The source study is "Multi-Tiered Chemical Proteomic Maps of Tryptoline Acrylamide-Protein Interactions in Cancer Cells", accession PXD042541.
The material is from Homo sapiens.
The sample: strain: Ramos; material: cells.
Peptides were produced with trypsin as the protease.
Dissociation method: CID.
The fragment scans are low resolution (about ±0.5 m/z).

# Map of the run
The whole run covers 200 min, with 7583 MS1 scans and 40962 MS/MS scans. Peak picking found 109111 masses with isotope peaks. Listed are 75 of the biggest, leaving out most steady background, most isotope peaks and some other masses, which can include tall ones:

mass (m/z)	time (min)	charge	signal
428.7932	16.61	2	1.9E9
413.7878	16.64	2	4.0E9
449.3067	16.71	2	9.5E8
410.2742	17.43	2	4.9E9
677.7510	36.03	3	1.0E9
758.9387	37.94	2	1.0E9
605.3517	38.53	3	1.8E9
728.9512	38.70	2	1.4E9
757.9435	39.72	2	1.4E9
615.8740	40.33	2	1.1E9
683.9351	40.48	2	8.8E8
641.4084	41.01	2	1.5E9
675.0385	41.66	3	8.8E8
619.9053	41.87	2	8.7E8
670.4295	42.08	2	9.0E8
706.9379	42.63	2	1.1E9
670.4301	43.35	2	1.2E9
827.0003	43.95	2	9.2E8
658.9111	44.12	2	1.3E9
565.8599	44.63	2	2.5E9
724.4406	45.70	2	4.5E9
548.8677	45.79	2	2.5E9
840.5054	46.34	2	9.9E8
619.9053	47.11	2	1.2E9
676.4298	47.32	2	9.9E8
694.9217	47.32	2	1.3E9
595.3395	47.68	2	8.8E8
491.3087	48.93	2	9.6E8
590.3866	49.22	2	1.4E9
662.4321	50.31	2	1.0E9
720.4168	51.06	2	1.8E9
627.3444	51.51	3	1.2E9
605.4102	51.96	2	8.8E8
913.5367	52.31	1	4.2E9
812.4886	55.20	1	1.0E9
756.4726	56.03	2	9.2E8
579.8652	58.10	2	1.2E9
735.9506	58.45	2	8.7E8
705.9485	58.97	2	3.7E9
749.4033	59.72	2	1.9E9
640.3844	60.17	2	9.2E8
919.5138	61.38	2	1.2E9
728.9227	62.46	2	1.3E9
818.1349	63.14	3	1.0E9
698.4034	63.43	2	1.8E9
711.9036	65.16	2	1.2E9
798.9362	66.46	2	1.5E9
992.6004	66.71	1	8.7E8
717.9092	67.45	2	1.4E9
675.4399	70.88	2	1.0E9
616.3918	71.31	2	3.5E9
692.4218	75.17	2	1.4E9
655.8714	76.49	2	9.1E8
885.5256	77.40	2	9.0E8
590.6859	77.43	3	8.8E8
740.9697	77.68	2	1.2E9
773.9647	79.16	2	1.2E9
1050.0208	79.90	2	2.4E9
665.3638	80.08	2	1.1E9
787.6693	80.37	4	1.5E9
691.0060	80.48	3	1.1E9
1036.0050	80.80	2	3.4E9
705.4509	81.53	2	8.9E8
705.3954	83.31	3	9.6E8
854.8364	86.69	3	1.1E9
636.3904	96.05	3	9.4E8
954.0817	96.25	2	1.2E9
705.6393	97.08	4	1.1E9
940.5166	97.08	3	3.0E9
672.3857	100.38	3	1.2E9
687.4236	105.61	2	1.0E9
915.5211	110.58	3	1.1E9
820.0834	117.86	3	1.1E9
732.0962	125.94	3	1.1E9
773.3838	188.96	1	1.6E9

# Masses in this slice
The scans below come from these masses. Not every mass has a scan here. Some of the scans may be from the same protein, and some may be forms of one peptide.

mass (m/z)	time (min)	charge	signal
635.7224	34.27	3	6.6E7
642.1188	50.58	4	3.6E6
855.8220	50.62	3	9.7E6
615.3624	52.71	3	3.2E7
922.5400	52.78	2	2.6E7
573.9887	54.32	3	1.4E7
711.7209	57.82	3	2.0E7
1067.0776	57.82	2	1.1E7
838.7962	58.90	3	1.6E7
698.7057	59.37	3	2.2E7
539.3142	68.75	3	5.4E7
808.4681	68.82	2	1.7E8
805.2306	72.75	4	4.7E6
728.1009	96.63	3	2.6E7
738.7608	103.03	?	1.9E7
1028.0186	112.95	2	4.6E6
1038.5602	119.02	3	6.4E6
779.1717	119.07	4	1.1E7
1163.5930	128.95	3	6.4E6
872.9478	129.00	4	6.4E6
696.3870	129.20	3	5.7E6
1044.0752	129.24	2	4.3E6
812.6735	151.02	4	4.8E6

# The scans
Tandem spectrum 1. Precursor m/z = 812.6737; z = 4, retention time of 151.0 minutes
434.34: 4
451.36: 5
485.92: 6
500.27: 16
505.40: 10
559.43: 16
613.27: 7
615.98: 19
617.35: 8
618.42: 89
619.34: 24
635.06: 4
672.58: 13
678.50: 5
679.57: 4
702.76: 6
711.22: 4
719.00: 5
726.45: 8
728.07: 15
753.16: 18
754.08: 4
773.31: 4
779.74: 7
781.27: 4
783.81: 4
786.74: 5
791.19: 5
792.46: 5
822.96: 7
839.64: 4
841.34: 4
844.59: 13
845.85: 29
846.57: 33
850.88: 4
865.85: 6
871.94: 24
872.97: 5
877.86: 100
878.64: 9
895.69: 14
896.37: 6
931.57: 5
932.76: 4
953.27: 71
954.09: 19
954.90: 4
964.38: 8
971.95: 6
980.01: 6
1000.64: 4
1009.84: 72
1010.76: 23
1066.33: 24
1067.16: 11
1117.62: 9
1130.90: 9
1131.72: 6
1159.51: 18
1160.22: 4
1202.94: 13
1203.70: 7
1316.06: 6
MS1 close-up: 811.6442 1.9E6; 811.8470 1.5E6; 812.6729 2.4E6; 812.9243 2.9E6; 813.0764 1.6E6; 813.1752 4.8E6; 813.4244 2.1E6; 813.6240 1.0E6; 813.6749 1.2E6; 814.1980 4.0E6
Leading candidate: (tmtpro)-EALPESGELLDVWTELQDIHDAHGLR (confidence 99%)
Assigned peaks: {"y23+++": 877.86, "b3": 618.42, "y17++": 1009.84, "y16++": 953.27, "y14++": 845.85, "y18++": 1066.33, "b3 M+1": 619.34, "y20++": 1159.51, "y13++": 753.16, "b8++": 559.43, "y15++": 895.69, "y21++": 1202.94, "b5": 844.59, "b10++": 672.58, "b2": 505.40, "b8": 1117.62, "y19++": 1130.90, "b6": 931.57, "b6 M+1": 932.76, "b1": 434.34}

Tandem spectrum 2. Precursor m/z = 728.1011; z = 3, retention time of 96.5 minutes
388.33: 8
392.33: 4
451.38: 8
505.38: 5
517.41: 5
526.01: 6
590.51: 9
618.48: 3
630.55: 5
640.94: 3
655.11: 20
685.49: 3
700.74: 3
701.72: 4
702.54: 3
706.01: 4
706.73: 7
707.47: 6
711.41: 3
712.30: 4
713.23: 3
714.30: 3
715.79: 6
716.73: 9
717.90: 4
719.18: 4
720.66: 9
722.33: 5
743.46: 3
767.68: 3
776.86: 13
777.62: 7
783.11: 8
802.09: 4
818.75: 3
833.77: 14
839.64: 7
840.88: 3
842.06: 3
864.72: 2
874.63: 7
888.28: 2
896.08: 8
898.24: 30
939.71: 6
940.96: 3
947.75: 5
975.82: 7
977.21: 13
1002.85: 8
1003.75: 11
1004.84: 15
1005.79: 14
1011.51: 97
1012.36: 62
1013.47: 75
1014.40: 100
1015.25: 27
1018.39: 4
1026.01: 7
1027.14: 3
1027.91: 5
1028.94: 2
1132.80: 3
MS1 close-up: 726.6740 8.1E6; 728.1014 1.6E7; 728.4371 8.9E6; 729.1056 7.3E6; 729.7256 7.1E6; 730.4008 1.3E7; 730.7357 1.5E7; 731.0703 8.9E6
Leading candidate: (tmtpro)-SIIK(tmtpro)EEMLLEVNR (confidence 99%)
Assigned peaks: {"b10++": 898.24, "b6++": 655.11, "b12++": 1004.84, "b9++": 833.77, "b8++": 776.86, "y8": 1003.75, "b7++": 720.66, "a3 or b5++": 590.51, "y3": 388.33, "y10++": 783.11, "y7": 874.63, "y11++": 839.64, "b11++": 947.75, "y5": 630.55, "b2": 505.38, "y4": 517.41, "b1": 392.33, "y6": 743.46, "y9": 1132.80, "b3": 618.48}

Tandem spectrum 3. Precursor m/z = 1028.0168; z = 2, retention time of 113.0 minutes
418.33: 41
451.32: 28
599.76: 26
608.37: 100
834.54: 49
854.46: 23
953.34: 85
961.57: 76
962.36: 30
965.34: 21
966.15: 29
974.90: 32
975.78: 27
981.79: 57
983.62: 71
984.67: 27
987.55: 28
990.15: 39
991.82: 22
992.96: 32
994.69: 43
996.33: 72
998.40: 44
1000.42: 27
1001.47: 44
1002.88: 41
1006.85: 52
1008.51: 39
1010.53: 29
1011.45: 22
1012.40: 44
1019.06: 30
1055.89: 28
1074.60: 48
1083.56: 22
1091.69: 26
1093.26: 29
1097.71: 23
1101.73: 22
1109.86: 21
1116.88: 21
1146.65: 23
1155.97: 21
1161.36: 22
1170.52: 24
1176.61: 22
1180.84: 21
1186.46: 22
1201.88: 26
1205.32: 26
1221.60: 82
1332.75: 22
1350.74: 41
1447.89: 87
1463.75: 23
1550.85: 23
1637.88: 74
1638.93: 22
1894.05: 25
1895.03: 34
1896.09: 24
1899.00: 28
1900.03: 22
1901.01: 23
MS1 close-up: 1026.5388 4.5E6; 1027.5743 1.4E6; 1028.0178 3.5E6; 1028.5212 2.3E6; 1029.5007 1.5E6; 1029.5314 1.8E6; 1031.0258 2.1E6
Leading candidate: (tmtpro)-ISSIEFGYMDYAQAR (confidence 99%)
Assigned peaks: {"y5": 608.37, "b10": 1447.89, "y10": 1221.60, "y14": 1637.88, "b6": 981.79, "b5": 834.54, "y9": 1074.60, "b1": 418.33, "y11": 1350.74, "precursor-H2O++": 1019.06, "b8": 1201.88, "y13": 1550.85, "y7": 854.46, "y12": 1463.75, "b9": 1332.75, "y14 M+1": 1638.93}

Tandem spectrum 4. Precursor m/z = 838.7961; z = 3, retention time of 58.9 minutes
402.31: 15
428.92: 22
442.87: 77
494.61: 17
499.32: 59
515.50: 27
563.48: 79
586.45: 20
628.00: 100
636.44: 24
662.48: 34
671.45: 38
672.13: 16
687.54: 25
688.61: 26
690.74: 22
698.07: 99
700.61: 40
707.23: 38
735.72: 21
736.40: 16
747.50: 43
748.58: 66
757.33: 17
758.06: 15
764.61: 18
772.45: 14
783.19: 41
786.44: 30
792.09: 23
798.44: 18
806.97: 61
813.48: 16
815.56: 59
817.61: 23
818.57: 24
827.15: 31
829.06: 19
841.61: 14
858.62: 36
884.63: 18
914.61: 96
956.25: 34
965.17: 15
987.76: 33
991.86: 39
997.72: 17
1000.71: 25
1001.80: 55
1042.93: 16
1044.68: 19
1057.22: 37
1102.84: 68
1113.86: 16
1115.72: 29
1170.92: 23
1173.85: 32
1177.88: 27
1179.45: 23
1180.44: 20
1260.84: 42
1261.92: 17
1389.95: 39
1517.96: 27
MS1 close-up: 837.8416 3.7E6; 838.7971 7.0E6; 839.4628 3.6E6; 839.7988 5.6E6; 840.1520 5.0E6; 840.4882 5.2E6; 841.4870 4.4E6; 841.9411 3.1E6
Leading candidate: (tmtpro)-GAVASGHLQESATSVQTALLNR (confidence 99%)
Assigned peaks: {"b10++": 628.00, "y8 or b16++": 914.61, "b9++": 563.48, "b7++": 442.87, "y10": 1102.84, "y7": 815.56, "b8++": 499.32, "y9": 1001.80, "b6": 747.50, "y12": 1260.84, "y13": 1389.95, "b18-H2O++ or y19++": 991.86, "b12++": 707.23, "b11++": 671.45, "b19++": 1057.22, "y11": 1173.85, "y4": 515.50, "y14": 1517.96, "y6": 687.54, "b18++": 1000.71, "b14-H2O++": 792.09, "b21++": 1170.92, "b5": 690.74, "y5": 586.45, "b7 or y16++": 884.63, "b8": 997.72, "y12 M+1": 1261.92, "b20++": 1113.86, "b17++": 965.17, "y3": 402.31, "b15-H2O++": 841.61}

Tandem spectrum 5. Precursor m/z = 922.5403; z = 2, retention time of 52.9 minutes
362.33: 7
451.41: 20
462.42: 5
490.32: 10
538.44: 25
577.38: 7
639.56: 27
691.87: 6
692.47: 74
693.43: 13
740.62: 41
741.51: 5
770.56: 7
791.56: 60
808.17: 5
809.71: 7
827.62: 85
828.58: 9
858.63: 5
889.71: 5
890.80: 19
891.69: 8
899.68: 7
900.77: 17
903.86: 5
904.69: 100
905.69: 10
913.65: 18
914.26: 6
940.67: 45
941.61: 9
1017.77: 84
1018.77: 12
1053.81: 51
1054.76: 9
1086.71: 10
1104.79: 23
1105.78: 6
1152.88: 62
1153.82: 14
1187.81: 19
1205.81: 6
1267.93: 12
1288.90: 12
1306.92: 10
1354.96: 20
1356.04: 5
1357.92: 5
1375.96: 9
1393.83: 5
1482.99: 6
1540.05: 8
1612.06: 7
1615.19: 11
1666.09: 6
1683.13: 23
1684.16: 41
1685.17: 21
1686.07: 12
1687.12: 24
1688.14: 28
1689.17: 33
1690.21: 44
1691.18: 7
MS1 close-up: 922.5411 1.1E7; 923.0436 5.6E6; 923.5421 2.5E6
Leading candidate: (tmtpro)-GQSDVLLSTTSK(tmtpro) (confidence 99%)
Assigned peaks: {"b6": 904.69, "y5": 827.62, "b7": 1017.77, "b4": 692.47, "y8": 1152.88, "b5": 791.56, "y7": 1053.81, "y6": 940.67, "y4": 740.62, "y3": 639.56, "y2": 538.44, "b8": 1104.79, "y1": 451.41, "y10": 1354.96, "b9-H2O": 1187.81, "precursor-H2O++": 913.65, "y8 M+1": 1153.82, "b4 M+1": 693.43, "b10-H2O": 1288.90, "b7 M+1": 1018.77, "y9": 1267.93, "b8-H2O": 1086.71, "b10": 1306.92, "b2": 490.32, "b6 M+1": 905.69, "y5 M+1": 828.58, "b11-H2O": 1375.96, "y7 M+1": 1054.76, "y6 M+1": 941.61, "b1": 362.33, "b3": 577.38, "y5-H2O": 809.71, "y11": 1482.99, "b8 M+1": 1105.78, "b9": 1205.81, "y10 M+1": 1356.04, "b11": 1393.83, "y4 M+1": 741.51, "a2": 462.42}

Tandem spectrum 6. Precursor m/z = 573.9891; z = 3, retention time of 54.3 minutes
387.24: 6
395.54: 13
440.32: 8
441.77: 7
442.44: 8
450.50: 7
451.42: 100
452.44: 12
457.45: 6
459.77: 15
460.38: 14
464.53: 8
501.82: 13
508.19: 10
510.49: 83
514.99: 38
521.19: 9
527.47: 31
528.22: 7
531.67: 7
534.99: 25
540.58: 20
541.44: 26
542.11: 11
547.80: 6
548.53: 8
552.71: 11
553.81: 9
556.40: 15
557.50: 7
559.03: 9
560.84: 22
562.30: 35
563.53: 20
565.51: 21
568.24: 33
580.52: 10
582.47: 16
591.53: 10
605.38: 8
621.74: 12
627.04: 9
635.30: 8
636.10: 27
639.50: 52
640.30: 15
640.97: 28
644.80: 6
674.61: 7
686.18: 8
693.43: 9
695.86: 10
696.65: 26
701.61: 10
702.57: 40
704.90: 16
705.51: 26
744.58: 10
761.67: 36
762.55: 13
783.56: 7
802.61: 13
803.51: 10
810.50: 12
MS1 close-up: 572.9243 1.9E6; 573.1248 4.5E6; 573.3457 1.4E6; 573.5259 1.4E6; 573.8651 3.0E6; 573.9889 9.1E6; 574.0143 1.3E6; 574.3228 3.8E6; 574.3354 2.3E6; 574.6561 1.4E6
Leading candidate: TPIQVLHEYGMK(tmtpro) (confidence 99%)
Assigned peaks: {"y1": 451.42, "y3": 639.50, "y10++": 761.67, "precursor-H2O+++": 568.24, "y8++": 640.97, "b9++": 541.44, "y6++": 534.99, "y2": 582.47, "y9++": 704.90, "b8++": 459.77, "b7++": 395.54, "y4": 802.61, "y1 M+1": 452.44, "y7++": 591.53, "b4": 440.32}

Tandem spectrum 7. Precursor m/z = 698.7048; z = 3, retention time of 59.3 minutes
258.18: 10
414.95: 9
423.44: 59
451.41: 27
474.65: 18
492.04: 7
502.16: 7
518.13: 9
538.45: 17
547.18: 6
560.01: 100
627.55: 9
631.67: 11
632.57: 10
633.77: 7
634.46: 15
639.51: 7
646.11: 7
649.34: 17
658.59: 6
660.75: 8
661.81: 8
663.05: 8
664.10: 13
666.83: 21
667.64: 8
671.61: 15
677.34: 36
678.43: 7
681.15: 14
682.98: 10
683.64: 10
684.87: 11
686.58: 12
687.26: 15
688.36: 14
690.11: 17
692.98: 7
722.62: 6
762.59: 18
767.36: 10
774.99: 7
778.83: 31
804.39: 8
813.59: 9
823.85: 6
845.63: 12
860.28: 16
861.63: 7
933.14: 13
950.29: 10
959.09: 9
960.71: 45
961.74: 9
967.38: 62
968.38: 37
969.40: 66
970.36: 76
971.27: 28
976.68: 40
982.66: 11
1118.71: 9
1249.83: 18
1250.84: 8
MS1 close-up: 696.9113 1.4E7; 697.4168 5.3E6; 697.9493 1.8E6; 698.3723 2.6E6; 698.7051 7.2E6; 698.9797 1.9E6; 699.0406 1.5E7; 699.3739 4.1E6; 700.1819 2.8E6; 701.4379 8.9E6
Leading candidate: (tmtpro)-AWSLVDSADNSEAIRR (confidence 99%)
Assigned peaks: {"y10++": 560.01, "y7++": 423.44, "b15++ or y8": 960.71, "b6": 976.68, "y12++": 666.83, "b9": 1249.83, "b4": 762.59, "b3": 649.34, "y15++": 860.28, "y7": 845.63, "y14++": 767.36, "y5-NH3": 627.55, "y10": 1118.71, "b9 M+1": 1250.84, "precursor-H2O+++": 692.98, "b5": 861.63}

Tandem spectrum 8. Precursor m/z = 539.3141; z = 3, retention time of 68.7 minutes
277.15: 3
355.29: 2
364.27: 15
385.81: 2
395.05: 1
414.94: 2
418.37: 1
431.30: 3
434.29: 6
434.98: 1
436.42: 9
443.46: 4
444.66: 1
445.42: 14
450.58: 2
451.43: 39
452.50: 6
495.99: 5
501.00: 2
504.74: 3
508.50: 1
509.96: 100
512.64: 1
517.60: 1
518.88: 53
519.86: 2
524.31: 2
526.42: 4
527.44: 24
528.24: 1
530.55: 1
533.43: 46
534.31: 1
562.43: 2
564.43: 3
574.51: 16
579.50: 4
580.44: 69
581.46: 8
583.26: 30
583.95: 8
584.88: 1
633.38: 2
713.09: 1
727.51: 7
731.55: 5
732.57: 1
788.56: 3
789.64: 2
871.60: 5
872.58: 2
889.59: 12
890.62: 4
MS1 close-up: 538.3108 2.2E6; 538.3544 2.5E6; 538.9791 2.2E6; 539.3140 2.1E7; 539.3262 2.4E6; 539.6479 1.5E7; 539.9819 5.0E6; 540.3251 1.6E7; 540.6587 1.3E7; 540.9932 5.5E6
Leading candidate: (tmtpro)-LDPTGTFEK(tmtpro) (confidence 99%)
Assigned peaks: {"b7-H2O++": 509.96, "y2": 580.44, "b7++": 518.88, "b2": 533.43, "y1": 451.43, "b8++": 583.26, "b8-H2O++": 574.51, "y3++": 364.27, "b6++": 445.42, "b6": 889.59, "b6-H2O++": 436.42, "y2 M+1": 581.46, "y3": 727.51, "y1 M+1": 452.50, "b6-H2O": 871.60, "b4": 731.55, "y5++": 443.46, "b6 M+1": 890.62, "b5": 788.56, "b5-H2O++": 385.81, "y2-H2O": 562.43, "b6-H2O M+1": 872.58, "b5 M+1": 789.64, "b2 M+1": 534.31, "b4 M+1": 732.57}

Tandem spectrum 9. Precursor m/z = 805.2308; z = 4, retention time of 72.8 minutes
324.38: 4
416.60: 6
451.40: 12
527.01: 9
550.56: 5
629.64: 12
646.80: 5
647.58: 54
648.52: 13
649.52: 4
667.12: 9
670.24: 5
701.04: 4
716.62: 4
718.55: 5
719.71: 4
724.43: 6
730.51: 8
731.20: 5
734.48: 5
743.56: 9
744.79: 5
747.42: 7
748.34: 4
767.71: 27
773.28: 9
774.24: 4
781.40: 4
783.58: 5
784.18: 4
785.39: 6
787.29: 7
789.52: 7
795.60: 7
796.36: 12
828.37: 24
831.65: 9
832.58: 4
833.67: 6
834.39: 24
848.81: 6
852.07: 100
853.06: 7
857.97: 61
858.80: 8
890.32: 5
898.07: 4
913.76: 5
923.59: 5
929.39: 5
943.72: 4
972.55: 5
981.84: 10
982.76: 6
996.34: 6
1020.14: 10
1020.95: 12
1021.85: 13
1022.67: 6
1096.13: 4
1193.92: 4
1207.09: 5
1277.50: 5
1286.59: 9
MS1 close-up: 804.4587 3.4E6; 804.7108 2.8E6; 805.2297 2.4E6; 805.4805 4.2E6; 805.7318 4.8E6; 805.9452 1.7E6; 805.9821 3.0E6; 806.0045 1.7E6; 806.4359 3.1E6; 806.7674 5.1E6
Leading candidate: (tmtpro)-SIK(tmtpro)N(deam)GNDK(tmtpro)DITAELSAPVK(tmtpro) (confidence 90%) or (tmtpro)-SIK(tmtpro)NGN(deam)DK(tmtpro)DITAELSAPVK(tmtpro) (confidence 5%)
Assigned peaks, taking the likeliest candidate: {"b16-H2O+++": 852.07, "b16+++": 857.97, "y3": 647.58, "b13+++": 767.71, "b15+++": 834.39, "y3 M+1": 648.52, "y1": 451.40, "b9+++": 629.64, "y10++": 667.12, "b16++": 1286.59, "b4++": 527.01, "y2": 550.56, "y4": 718.55, "b9++": 943.72}

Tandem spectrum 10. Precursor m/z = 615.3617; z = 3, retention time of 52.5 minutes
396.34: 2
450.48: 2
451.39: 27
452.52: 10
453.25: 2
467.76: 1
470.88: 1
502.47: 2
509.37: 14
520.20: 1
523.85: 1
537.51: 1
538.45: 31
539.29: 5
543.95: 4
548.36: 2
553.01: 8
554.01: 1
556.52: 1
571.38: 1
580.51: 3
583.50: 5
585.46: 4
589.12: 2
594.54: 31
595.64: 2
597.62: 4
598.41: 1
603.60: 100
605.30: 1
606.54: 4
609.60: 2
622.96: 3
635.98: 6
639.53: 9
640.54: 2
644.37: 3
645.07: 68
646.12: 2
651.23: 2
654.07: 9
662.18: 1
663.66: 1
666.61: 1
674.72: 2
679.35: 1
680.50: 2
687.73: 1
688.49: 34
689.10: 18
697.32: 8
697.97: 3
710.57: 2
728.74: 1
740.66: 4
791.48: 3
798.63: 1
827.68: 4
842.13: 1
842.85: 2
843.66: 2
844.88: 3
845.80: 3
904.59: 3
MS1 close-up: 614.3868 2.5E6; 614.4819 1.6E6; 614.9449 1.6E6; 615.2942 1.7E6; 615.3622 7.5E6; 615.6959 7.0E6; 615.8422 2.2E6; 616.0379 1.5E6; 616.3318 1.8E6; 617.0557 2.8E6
Same neutral mass as scan 5, at another charge and at about the same time. The peaks in common include that scan's b5, b6, y1, y2, y3, y4 and y5.
Leading candidate: (tmtpro)-GQSDVLLSTTSK(tmtpro) (confidence 90%)
Assigned peaks: {"b9++": 603.60, "b10-H2O++": 645.07, "b11-H2O++": 688.49, "b9-H2O++": 594.54, "y2": 538.45, "y1": 451.39, "b7++": 509.37, "y1 M+1": 452.52, "y3": 639.53, "b10++": 654.07, "b11++": 697.32, "b8++": 553.01, "y2 M+1": 539.29, "y5": 827.68, "b8-H2O++": 543.95, "y4": 740.66, "b5": 791.48, "b6": 904.59, "y3 M+1": 640.54}

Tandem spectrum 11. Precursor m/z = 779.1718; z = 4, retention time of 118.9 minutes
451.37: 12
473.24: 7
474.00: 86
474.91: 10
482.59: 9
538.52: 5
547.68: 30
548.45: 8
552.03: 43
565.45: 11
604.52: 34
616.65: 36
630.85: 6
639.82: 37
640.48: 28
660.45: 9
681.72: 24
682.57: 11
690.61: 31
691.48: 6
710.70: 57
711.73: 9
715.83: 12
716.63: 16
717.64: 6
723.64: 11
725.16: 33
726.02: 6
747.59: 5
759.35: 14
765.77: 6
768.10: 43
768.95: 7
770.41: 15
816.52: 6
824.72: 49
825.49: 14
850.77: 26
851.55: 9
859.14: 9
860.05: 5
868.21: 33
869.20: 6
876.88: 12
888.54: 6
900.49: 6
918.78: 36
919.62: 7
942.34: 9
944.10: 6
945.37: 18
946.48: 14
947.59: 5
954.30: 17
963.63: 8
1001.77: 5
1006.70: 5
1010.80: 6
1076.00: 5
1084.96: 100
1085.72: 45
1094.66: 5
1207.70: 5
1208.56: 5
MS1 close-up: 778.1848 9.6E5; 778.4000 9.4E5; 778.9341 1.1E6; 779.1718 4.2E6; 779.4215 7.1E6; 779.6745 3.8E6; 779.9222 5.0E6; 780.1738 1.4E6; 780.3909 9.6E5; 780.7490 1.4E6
Leading candidate: (tmtpro)-EIISSEMLATSIDGMERPGNLNK(tmtpro) (confidence 99%)
Assigned peaks: {"b17++": 1084.96, "y6++": 474.00, "y10++": 710.70, "y12++": 824.72, "y7++": 552.03, "y11++": 768.10, "y8++": 616.65, "y14++": 918.78, "y13++": 868.21, "b11-H2O++": 725.16, "y15++": 954.30, "y1": 451.37, "b14++": 876.88, "y2": 565.45, "y13-H2O++": 859.14, "b3": 660.45, "b15++": 942.34, "b6": 963.63, "b5-H2O": 816.52, "y16++": 1010.80, "b4": 747.59, "b7": 1094.66, "b16++": 1006.70, "b8": 1207.70}

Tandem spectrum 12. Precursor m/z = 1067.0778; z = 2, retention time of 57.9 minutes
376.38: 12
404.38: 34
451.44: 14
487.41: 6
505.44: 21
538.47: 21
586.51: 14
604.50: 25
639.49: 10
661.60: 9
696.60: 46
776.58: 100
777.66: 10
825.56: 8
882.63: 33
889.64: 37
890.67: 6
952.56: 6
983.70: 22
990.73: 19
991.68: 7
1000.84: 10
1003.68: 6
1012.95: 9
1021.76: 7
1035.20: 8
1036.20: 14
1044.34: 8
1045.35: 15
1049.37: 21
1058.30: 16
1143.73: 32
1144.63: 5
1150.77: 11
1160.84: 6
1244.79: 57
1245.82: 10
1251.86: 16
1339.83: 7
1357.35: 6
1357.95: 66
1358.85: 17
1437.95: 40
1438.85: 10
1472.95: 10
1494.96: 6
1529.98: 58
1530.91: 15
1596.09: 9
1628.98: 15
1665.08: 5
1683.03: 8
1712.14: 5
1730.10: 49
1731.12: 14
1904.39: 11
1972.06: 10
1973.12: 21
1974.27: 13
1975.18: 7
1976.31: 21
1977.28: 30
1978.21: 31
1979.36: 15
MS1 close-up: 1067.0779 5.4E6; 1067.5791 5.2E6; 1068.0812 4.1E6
Leading candidate: (tmtpro)-VTVGDITC(cam)TGEGTSK(tmtpro) (confidence 99%)
Assigned peaks: {"b5": 776.58, "y10": 1357.95, "y12": 1529.98, "y9": 1244.79, "y14": 1730.10, "y4": 696.60, "b11": 1437.95, "b6": 889.64, "b1": 404.38, "y6": 882.63, "y8": 1143.73, "b3": 604.50, "y7": 983.70, "b2": 505.44, "y2": 538.47, "b7": 990.73, "y10 M+1": 1358.85, "b9": 1251.86, "precursor-H2O++": 1058.30, "y13": 1628.98, "y12 M+1": 1530.91, "y14 M+1": 1731.12, "y1": 451.44, "b3-H2O": 586.51, "a1": 376.38, "b8": 1150.77, "y11": 1472.95, "y9 M+1": 1245.82, "y3": 639.49, "b11 M+1": 1438.85, "b5 M+1": 777.66, "b4": 661.60, "b13": 1596.09, "b14": 1683.03, "y5": 825.56, "b7 M+1": 991.68, "y10-H2O": 1339.83, "b12": 1494.96, "b6 M+1": 890.67, "b2-H2O": 487.41, "y8 M+1": 1144.63, "b14-H2O": 1665.08, "y14-H2O": 1712.14}

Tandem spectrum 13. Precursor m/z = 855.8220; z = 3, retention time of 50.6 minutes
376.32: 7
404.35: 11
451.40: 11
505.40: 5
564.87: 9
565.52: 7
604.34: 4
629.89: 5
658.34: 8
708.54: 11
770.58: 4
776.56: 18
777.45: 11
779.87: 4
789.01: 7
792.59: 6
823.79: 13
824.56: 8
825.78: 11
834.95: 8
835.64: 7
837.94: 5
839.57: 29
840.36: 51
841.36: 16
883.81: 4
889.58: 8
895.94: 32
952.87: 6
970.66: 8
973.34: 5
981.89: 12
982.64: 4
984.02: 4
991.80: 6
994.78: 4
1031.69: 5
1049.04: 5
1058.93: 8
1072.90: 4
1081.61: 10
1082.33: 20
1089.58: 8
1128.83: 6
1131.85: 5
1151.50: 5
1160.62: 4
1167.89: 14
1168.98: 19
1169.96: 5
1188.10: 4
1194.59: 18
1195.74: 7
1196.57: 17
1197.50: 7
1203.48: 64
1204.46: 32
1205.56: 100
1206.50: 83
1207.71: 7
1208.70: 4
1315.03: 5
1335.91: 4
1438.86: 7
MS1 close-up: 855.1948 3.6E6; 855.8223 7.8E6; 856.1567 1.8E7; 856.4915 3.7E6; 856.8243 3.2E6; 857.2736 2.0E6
Relative to scan 12, this peptide measures about 432.30 Da heavier. Recurring here: that scan's b1, b2, b3, b5, b6 and y1. Shifted by that mass: scan 12's y2 to 970.66 (y3 here), y4 to 1128.83 (y5 here), y6 to 1315.03 (y7 here).
Leading candidate: (tmtpro)-VTVGDITC(cam)TGEGTSK(tmtpro)K(tmtpro) (confidence 99%)
Assigned peaks: {"y11++": 895.94, "b5": 776.56, "y13++": 981.89, "b1": 404.35, "y8++": 708.54, "y1": 451.40, "b5 M+1": 777.45, "y15++": 1081.61, "y5++": 564.87, "y7++": 658.34, "y3": 970.66, "b6": 889.58, "a1": 376.32, "y5": 1128.83, "y7": 1315.03, "b2": 505.40, "b3": 604.34, "y2": 883.81}

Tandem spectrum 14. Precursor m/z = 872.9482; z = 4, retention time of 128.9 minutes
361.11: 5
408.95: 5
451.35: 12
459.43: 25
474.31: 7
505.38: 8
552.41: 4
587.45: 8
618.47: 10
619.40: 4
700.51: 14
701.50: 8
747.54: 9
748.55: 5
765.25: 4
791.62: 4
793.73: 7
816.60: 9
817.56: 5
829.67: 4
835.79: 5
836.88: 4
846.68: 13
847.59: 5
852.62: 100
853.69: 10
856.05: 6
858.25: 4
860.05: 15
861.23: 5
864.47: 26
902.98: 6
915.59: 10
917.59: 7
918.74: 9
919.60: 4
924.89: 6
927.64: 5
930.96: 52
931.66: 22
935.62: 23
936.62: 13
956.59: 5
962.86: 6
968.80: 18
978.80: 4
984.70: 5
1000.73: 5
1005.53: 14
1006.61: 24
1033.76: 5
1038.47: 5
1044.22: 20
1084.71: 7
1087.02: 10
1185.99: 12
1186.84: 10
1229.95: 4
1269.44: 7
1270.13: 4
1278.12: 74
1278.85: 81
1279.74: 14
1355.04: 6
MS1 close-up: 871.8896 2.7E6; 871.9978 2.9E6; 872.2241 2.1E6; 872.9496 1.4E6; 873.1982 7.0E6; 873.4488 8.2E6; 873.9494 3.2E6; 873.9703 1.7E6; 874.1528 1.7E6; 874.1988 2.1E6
Leading candidate: (tmtpro)-SLLESTPSPVVFC(cam)HNDC(cam)QEGNILLLEGR (confidence 99%)
Assigned peaks: {"b6": 935.62, "y6": 700.51, "b6 M+1": 936.62, "y20++": 1185.99, "b3": 618.47, "b4": 747.54, "y6 M+1": 701.50, "y5": 587.45, "b2": 505.38, "y4": 474.31, "b6-H2O": 917.59, "y3": 361.11, "y9": 984.70, "b4 M+1": 748.55, "y8": 927.64, "b3 M+1": 619.40}

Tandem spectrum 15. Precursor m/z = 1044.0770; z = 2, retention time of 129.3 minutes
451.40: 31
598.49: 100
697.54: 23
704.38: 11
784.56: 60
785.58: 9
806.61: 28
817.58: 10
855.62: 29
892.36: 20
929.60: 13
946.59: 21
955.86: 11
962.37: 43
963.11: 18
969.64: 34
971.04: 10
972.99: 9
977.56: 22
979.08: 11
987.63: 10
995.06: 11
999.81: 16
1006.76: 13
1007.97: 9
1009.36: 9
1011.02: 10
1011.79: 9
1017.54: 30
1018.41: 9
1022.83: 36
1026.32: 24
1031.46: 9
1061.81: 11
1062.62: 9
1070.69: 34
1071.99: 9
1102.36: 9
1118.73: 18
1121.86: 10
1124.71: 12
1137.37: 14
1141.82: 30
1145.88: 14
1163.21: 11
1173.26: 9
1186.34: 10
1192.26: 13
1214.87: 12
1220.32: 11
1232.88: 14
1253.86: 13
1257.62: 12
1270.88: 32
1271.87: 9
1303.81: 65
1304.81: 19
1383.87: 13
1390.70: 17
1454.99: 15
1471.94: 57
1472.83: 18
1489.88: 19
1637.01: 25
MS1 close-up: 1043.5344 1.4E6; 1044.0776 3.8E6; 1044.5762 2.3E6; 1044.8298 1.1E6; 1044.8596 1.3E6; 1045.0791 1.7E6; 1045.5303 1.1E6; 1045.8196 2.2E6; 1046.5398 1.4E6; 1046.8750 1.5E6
Leading candidate: NEYLLALEATNASVFK(tmtpro) (confidence 99%)
Assigned peaks: {"y2": 598.49, "b12": 1303.81, "y4": 784.56, "y7": 1070.69, "y6": 969.64, "y9": 1270.88, "y1": 451.40, "y8": 1141.82, "b9": 1017.54, "y5": 855.62, "b15": 1637.01, "y3": 697.54, "b8": 946.59, "b12 M+1": 1304.81, "b14": 1489.88, "b10": 1118.73, "b13": 1390.70, "y11": 1454.99, "y10": 1383.87, "b8-NH3": 929.60, "y8-NH3": 1124.71, "b6": 704.38, "b7": 817.58, "b9 M+1": 1018.41, "y4 M+1": 785.58, "y9 M+1": 1271.87}

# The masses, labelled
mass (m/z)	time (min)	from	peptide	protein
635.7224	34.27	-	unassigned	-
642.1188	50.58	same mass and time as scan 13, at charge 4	(tmtpro)-VTVGDITC(cam)TGEGTSK(tmtpro)K(tmtpro)	PRKRA
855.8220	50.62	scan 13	(tmtpro)-VTVGDITC(cam)TGEGTSK(tmtpro)K(tmtpro)	PRKRA
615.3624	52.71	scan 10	(tmtpro)-GQSDVLLSTTSK(tmtpro)	AFTPH
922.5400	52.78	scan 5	(tmtpro)-GQSDVLLSTTSK(tmtpro)	AFTPH
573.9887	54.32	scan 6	TPIQVLHEYGMK(tmtpro)	PRKRA
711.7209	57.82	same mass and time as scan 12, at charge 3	(tmtpro)-VTVGDITC(cam)TGEGTSK(tmtpro)	PRKRA
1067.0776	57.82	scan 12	(tmtpro)-VTVGDITC(cam)TGEGTSK(tmtpro)	PRKRA
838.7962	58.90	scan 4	(tmtpro)-GAVASGHLQESATSVQTALLNR	AFTPH
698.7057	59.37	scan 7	(tmtpro)-AWSLVDSADNSEAIRR	AFTPH
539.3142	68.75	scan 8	(tmtpro)-LDPTGTFEK(tmtpro)	DECR1
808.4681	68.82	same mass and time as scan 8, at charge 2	(tmtpro)-LDPTGTFEK(tmtpro)	DECR1
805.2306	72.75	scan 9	(tmtpro)-SIK(tmtpro)N(deam)GNDK(tmtpro)DITAELSAPVK(tmtpro) (site uncertain)	AFTPH
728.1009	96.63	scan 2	(tmtpro)-SIIK(tmtpro)EEMLLEVNR	CHKA
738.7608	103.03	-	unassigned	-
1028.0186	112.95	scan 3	(tmtpro)-ISSIEFGYMDYAQAR	CHKA
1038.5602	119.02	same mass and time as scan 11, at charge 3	(tmtpro)-EIISSEMLATSIDGMERPGNLNK(tmtpro)	AFTPH
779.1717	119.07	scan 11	(tmtpro)-EIISSEMLATSIDGMERPGNLNK(tmtpro)	AFTPH
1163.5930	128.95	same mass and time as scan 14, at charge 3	(tmtpro)-SLLESTPSPVVFC(cam)HNDC(cam)QEGNILLLEGR	CHKA
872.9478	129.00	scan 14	(tmtpro)-SLLESTPSPVVFC(cam)HNDC(cam)QEGNILLLEGR	CHKA
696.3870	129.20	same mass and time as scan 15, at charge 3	NEYLLALEATNASVFK(tmtpro)	SRGAP2 (or a close relative)
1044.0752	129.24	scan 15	NEYLLALEATNASVFK(tmtpro)	SRGAP2 (or a close relative)
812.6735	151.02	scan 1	(tmtpro)-EALPESGELLDVWTELQDIHDAHGLR	AFTPH

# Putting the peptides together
- Scans 1, 4, 5, 7, 9, 10 and 11: 6 peptides of Aftiphilin (AFTPH, Q6ULP2). These scans cover residues 83-136, 334-349, 630-651 and 690-715 of its 936 residues.
- Scans 2, 3 and 14: 3 peptides of Choline kinase alpha (CHKA, P35790). These scans cover residues 291-318, 399-411 and 430-444 of its 457 residues.
- Scans 6, 12 and 13: 3 peptides of Interferon-inducible double-stranded RNA-dependent protein kinase activator A (PRKRA, O75569). These scans cover residues 34-45 and 70-85 of its 313 residues.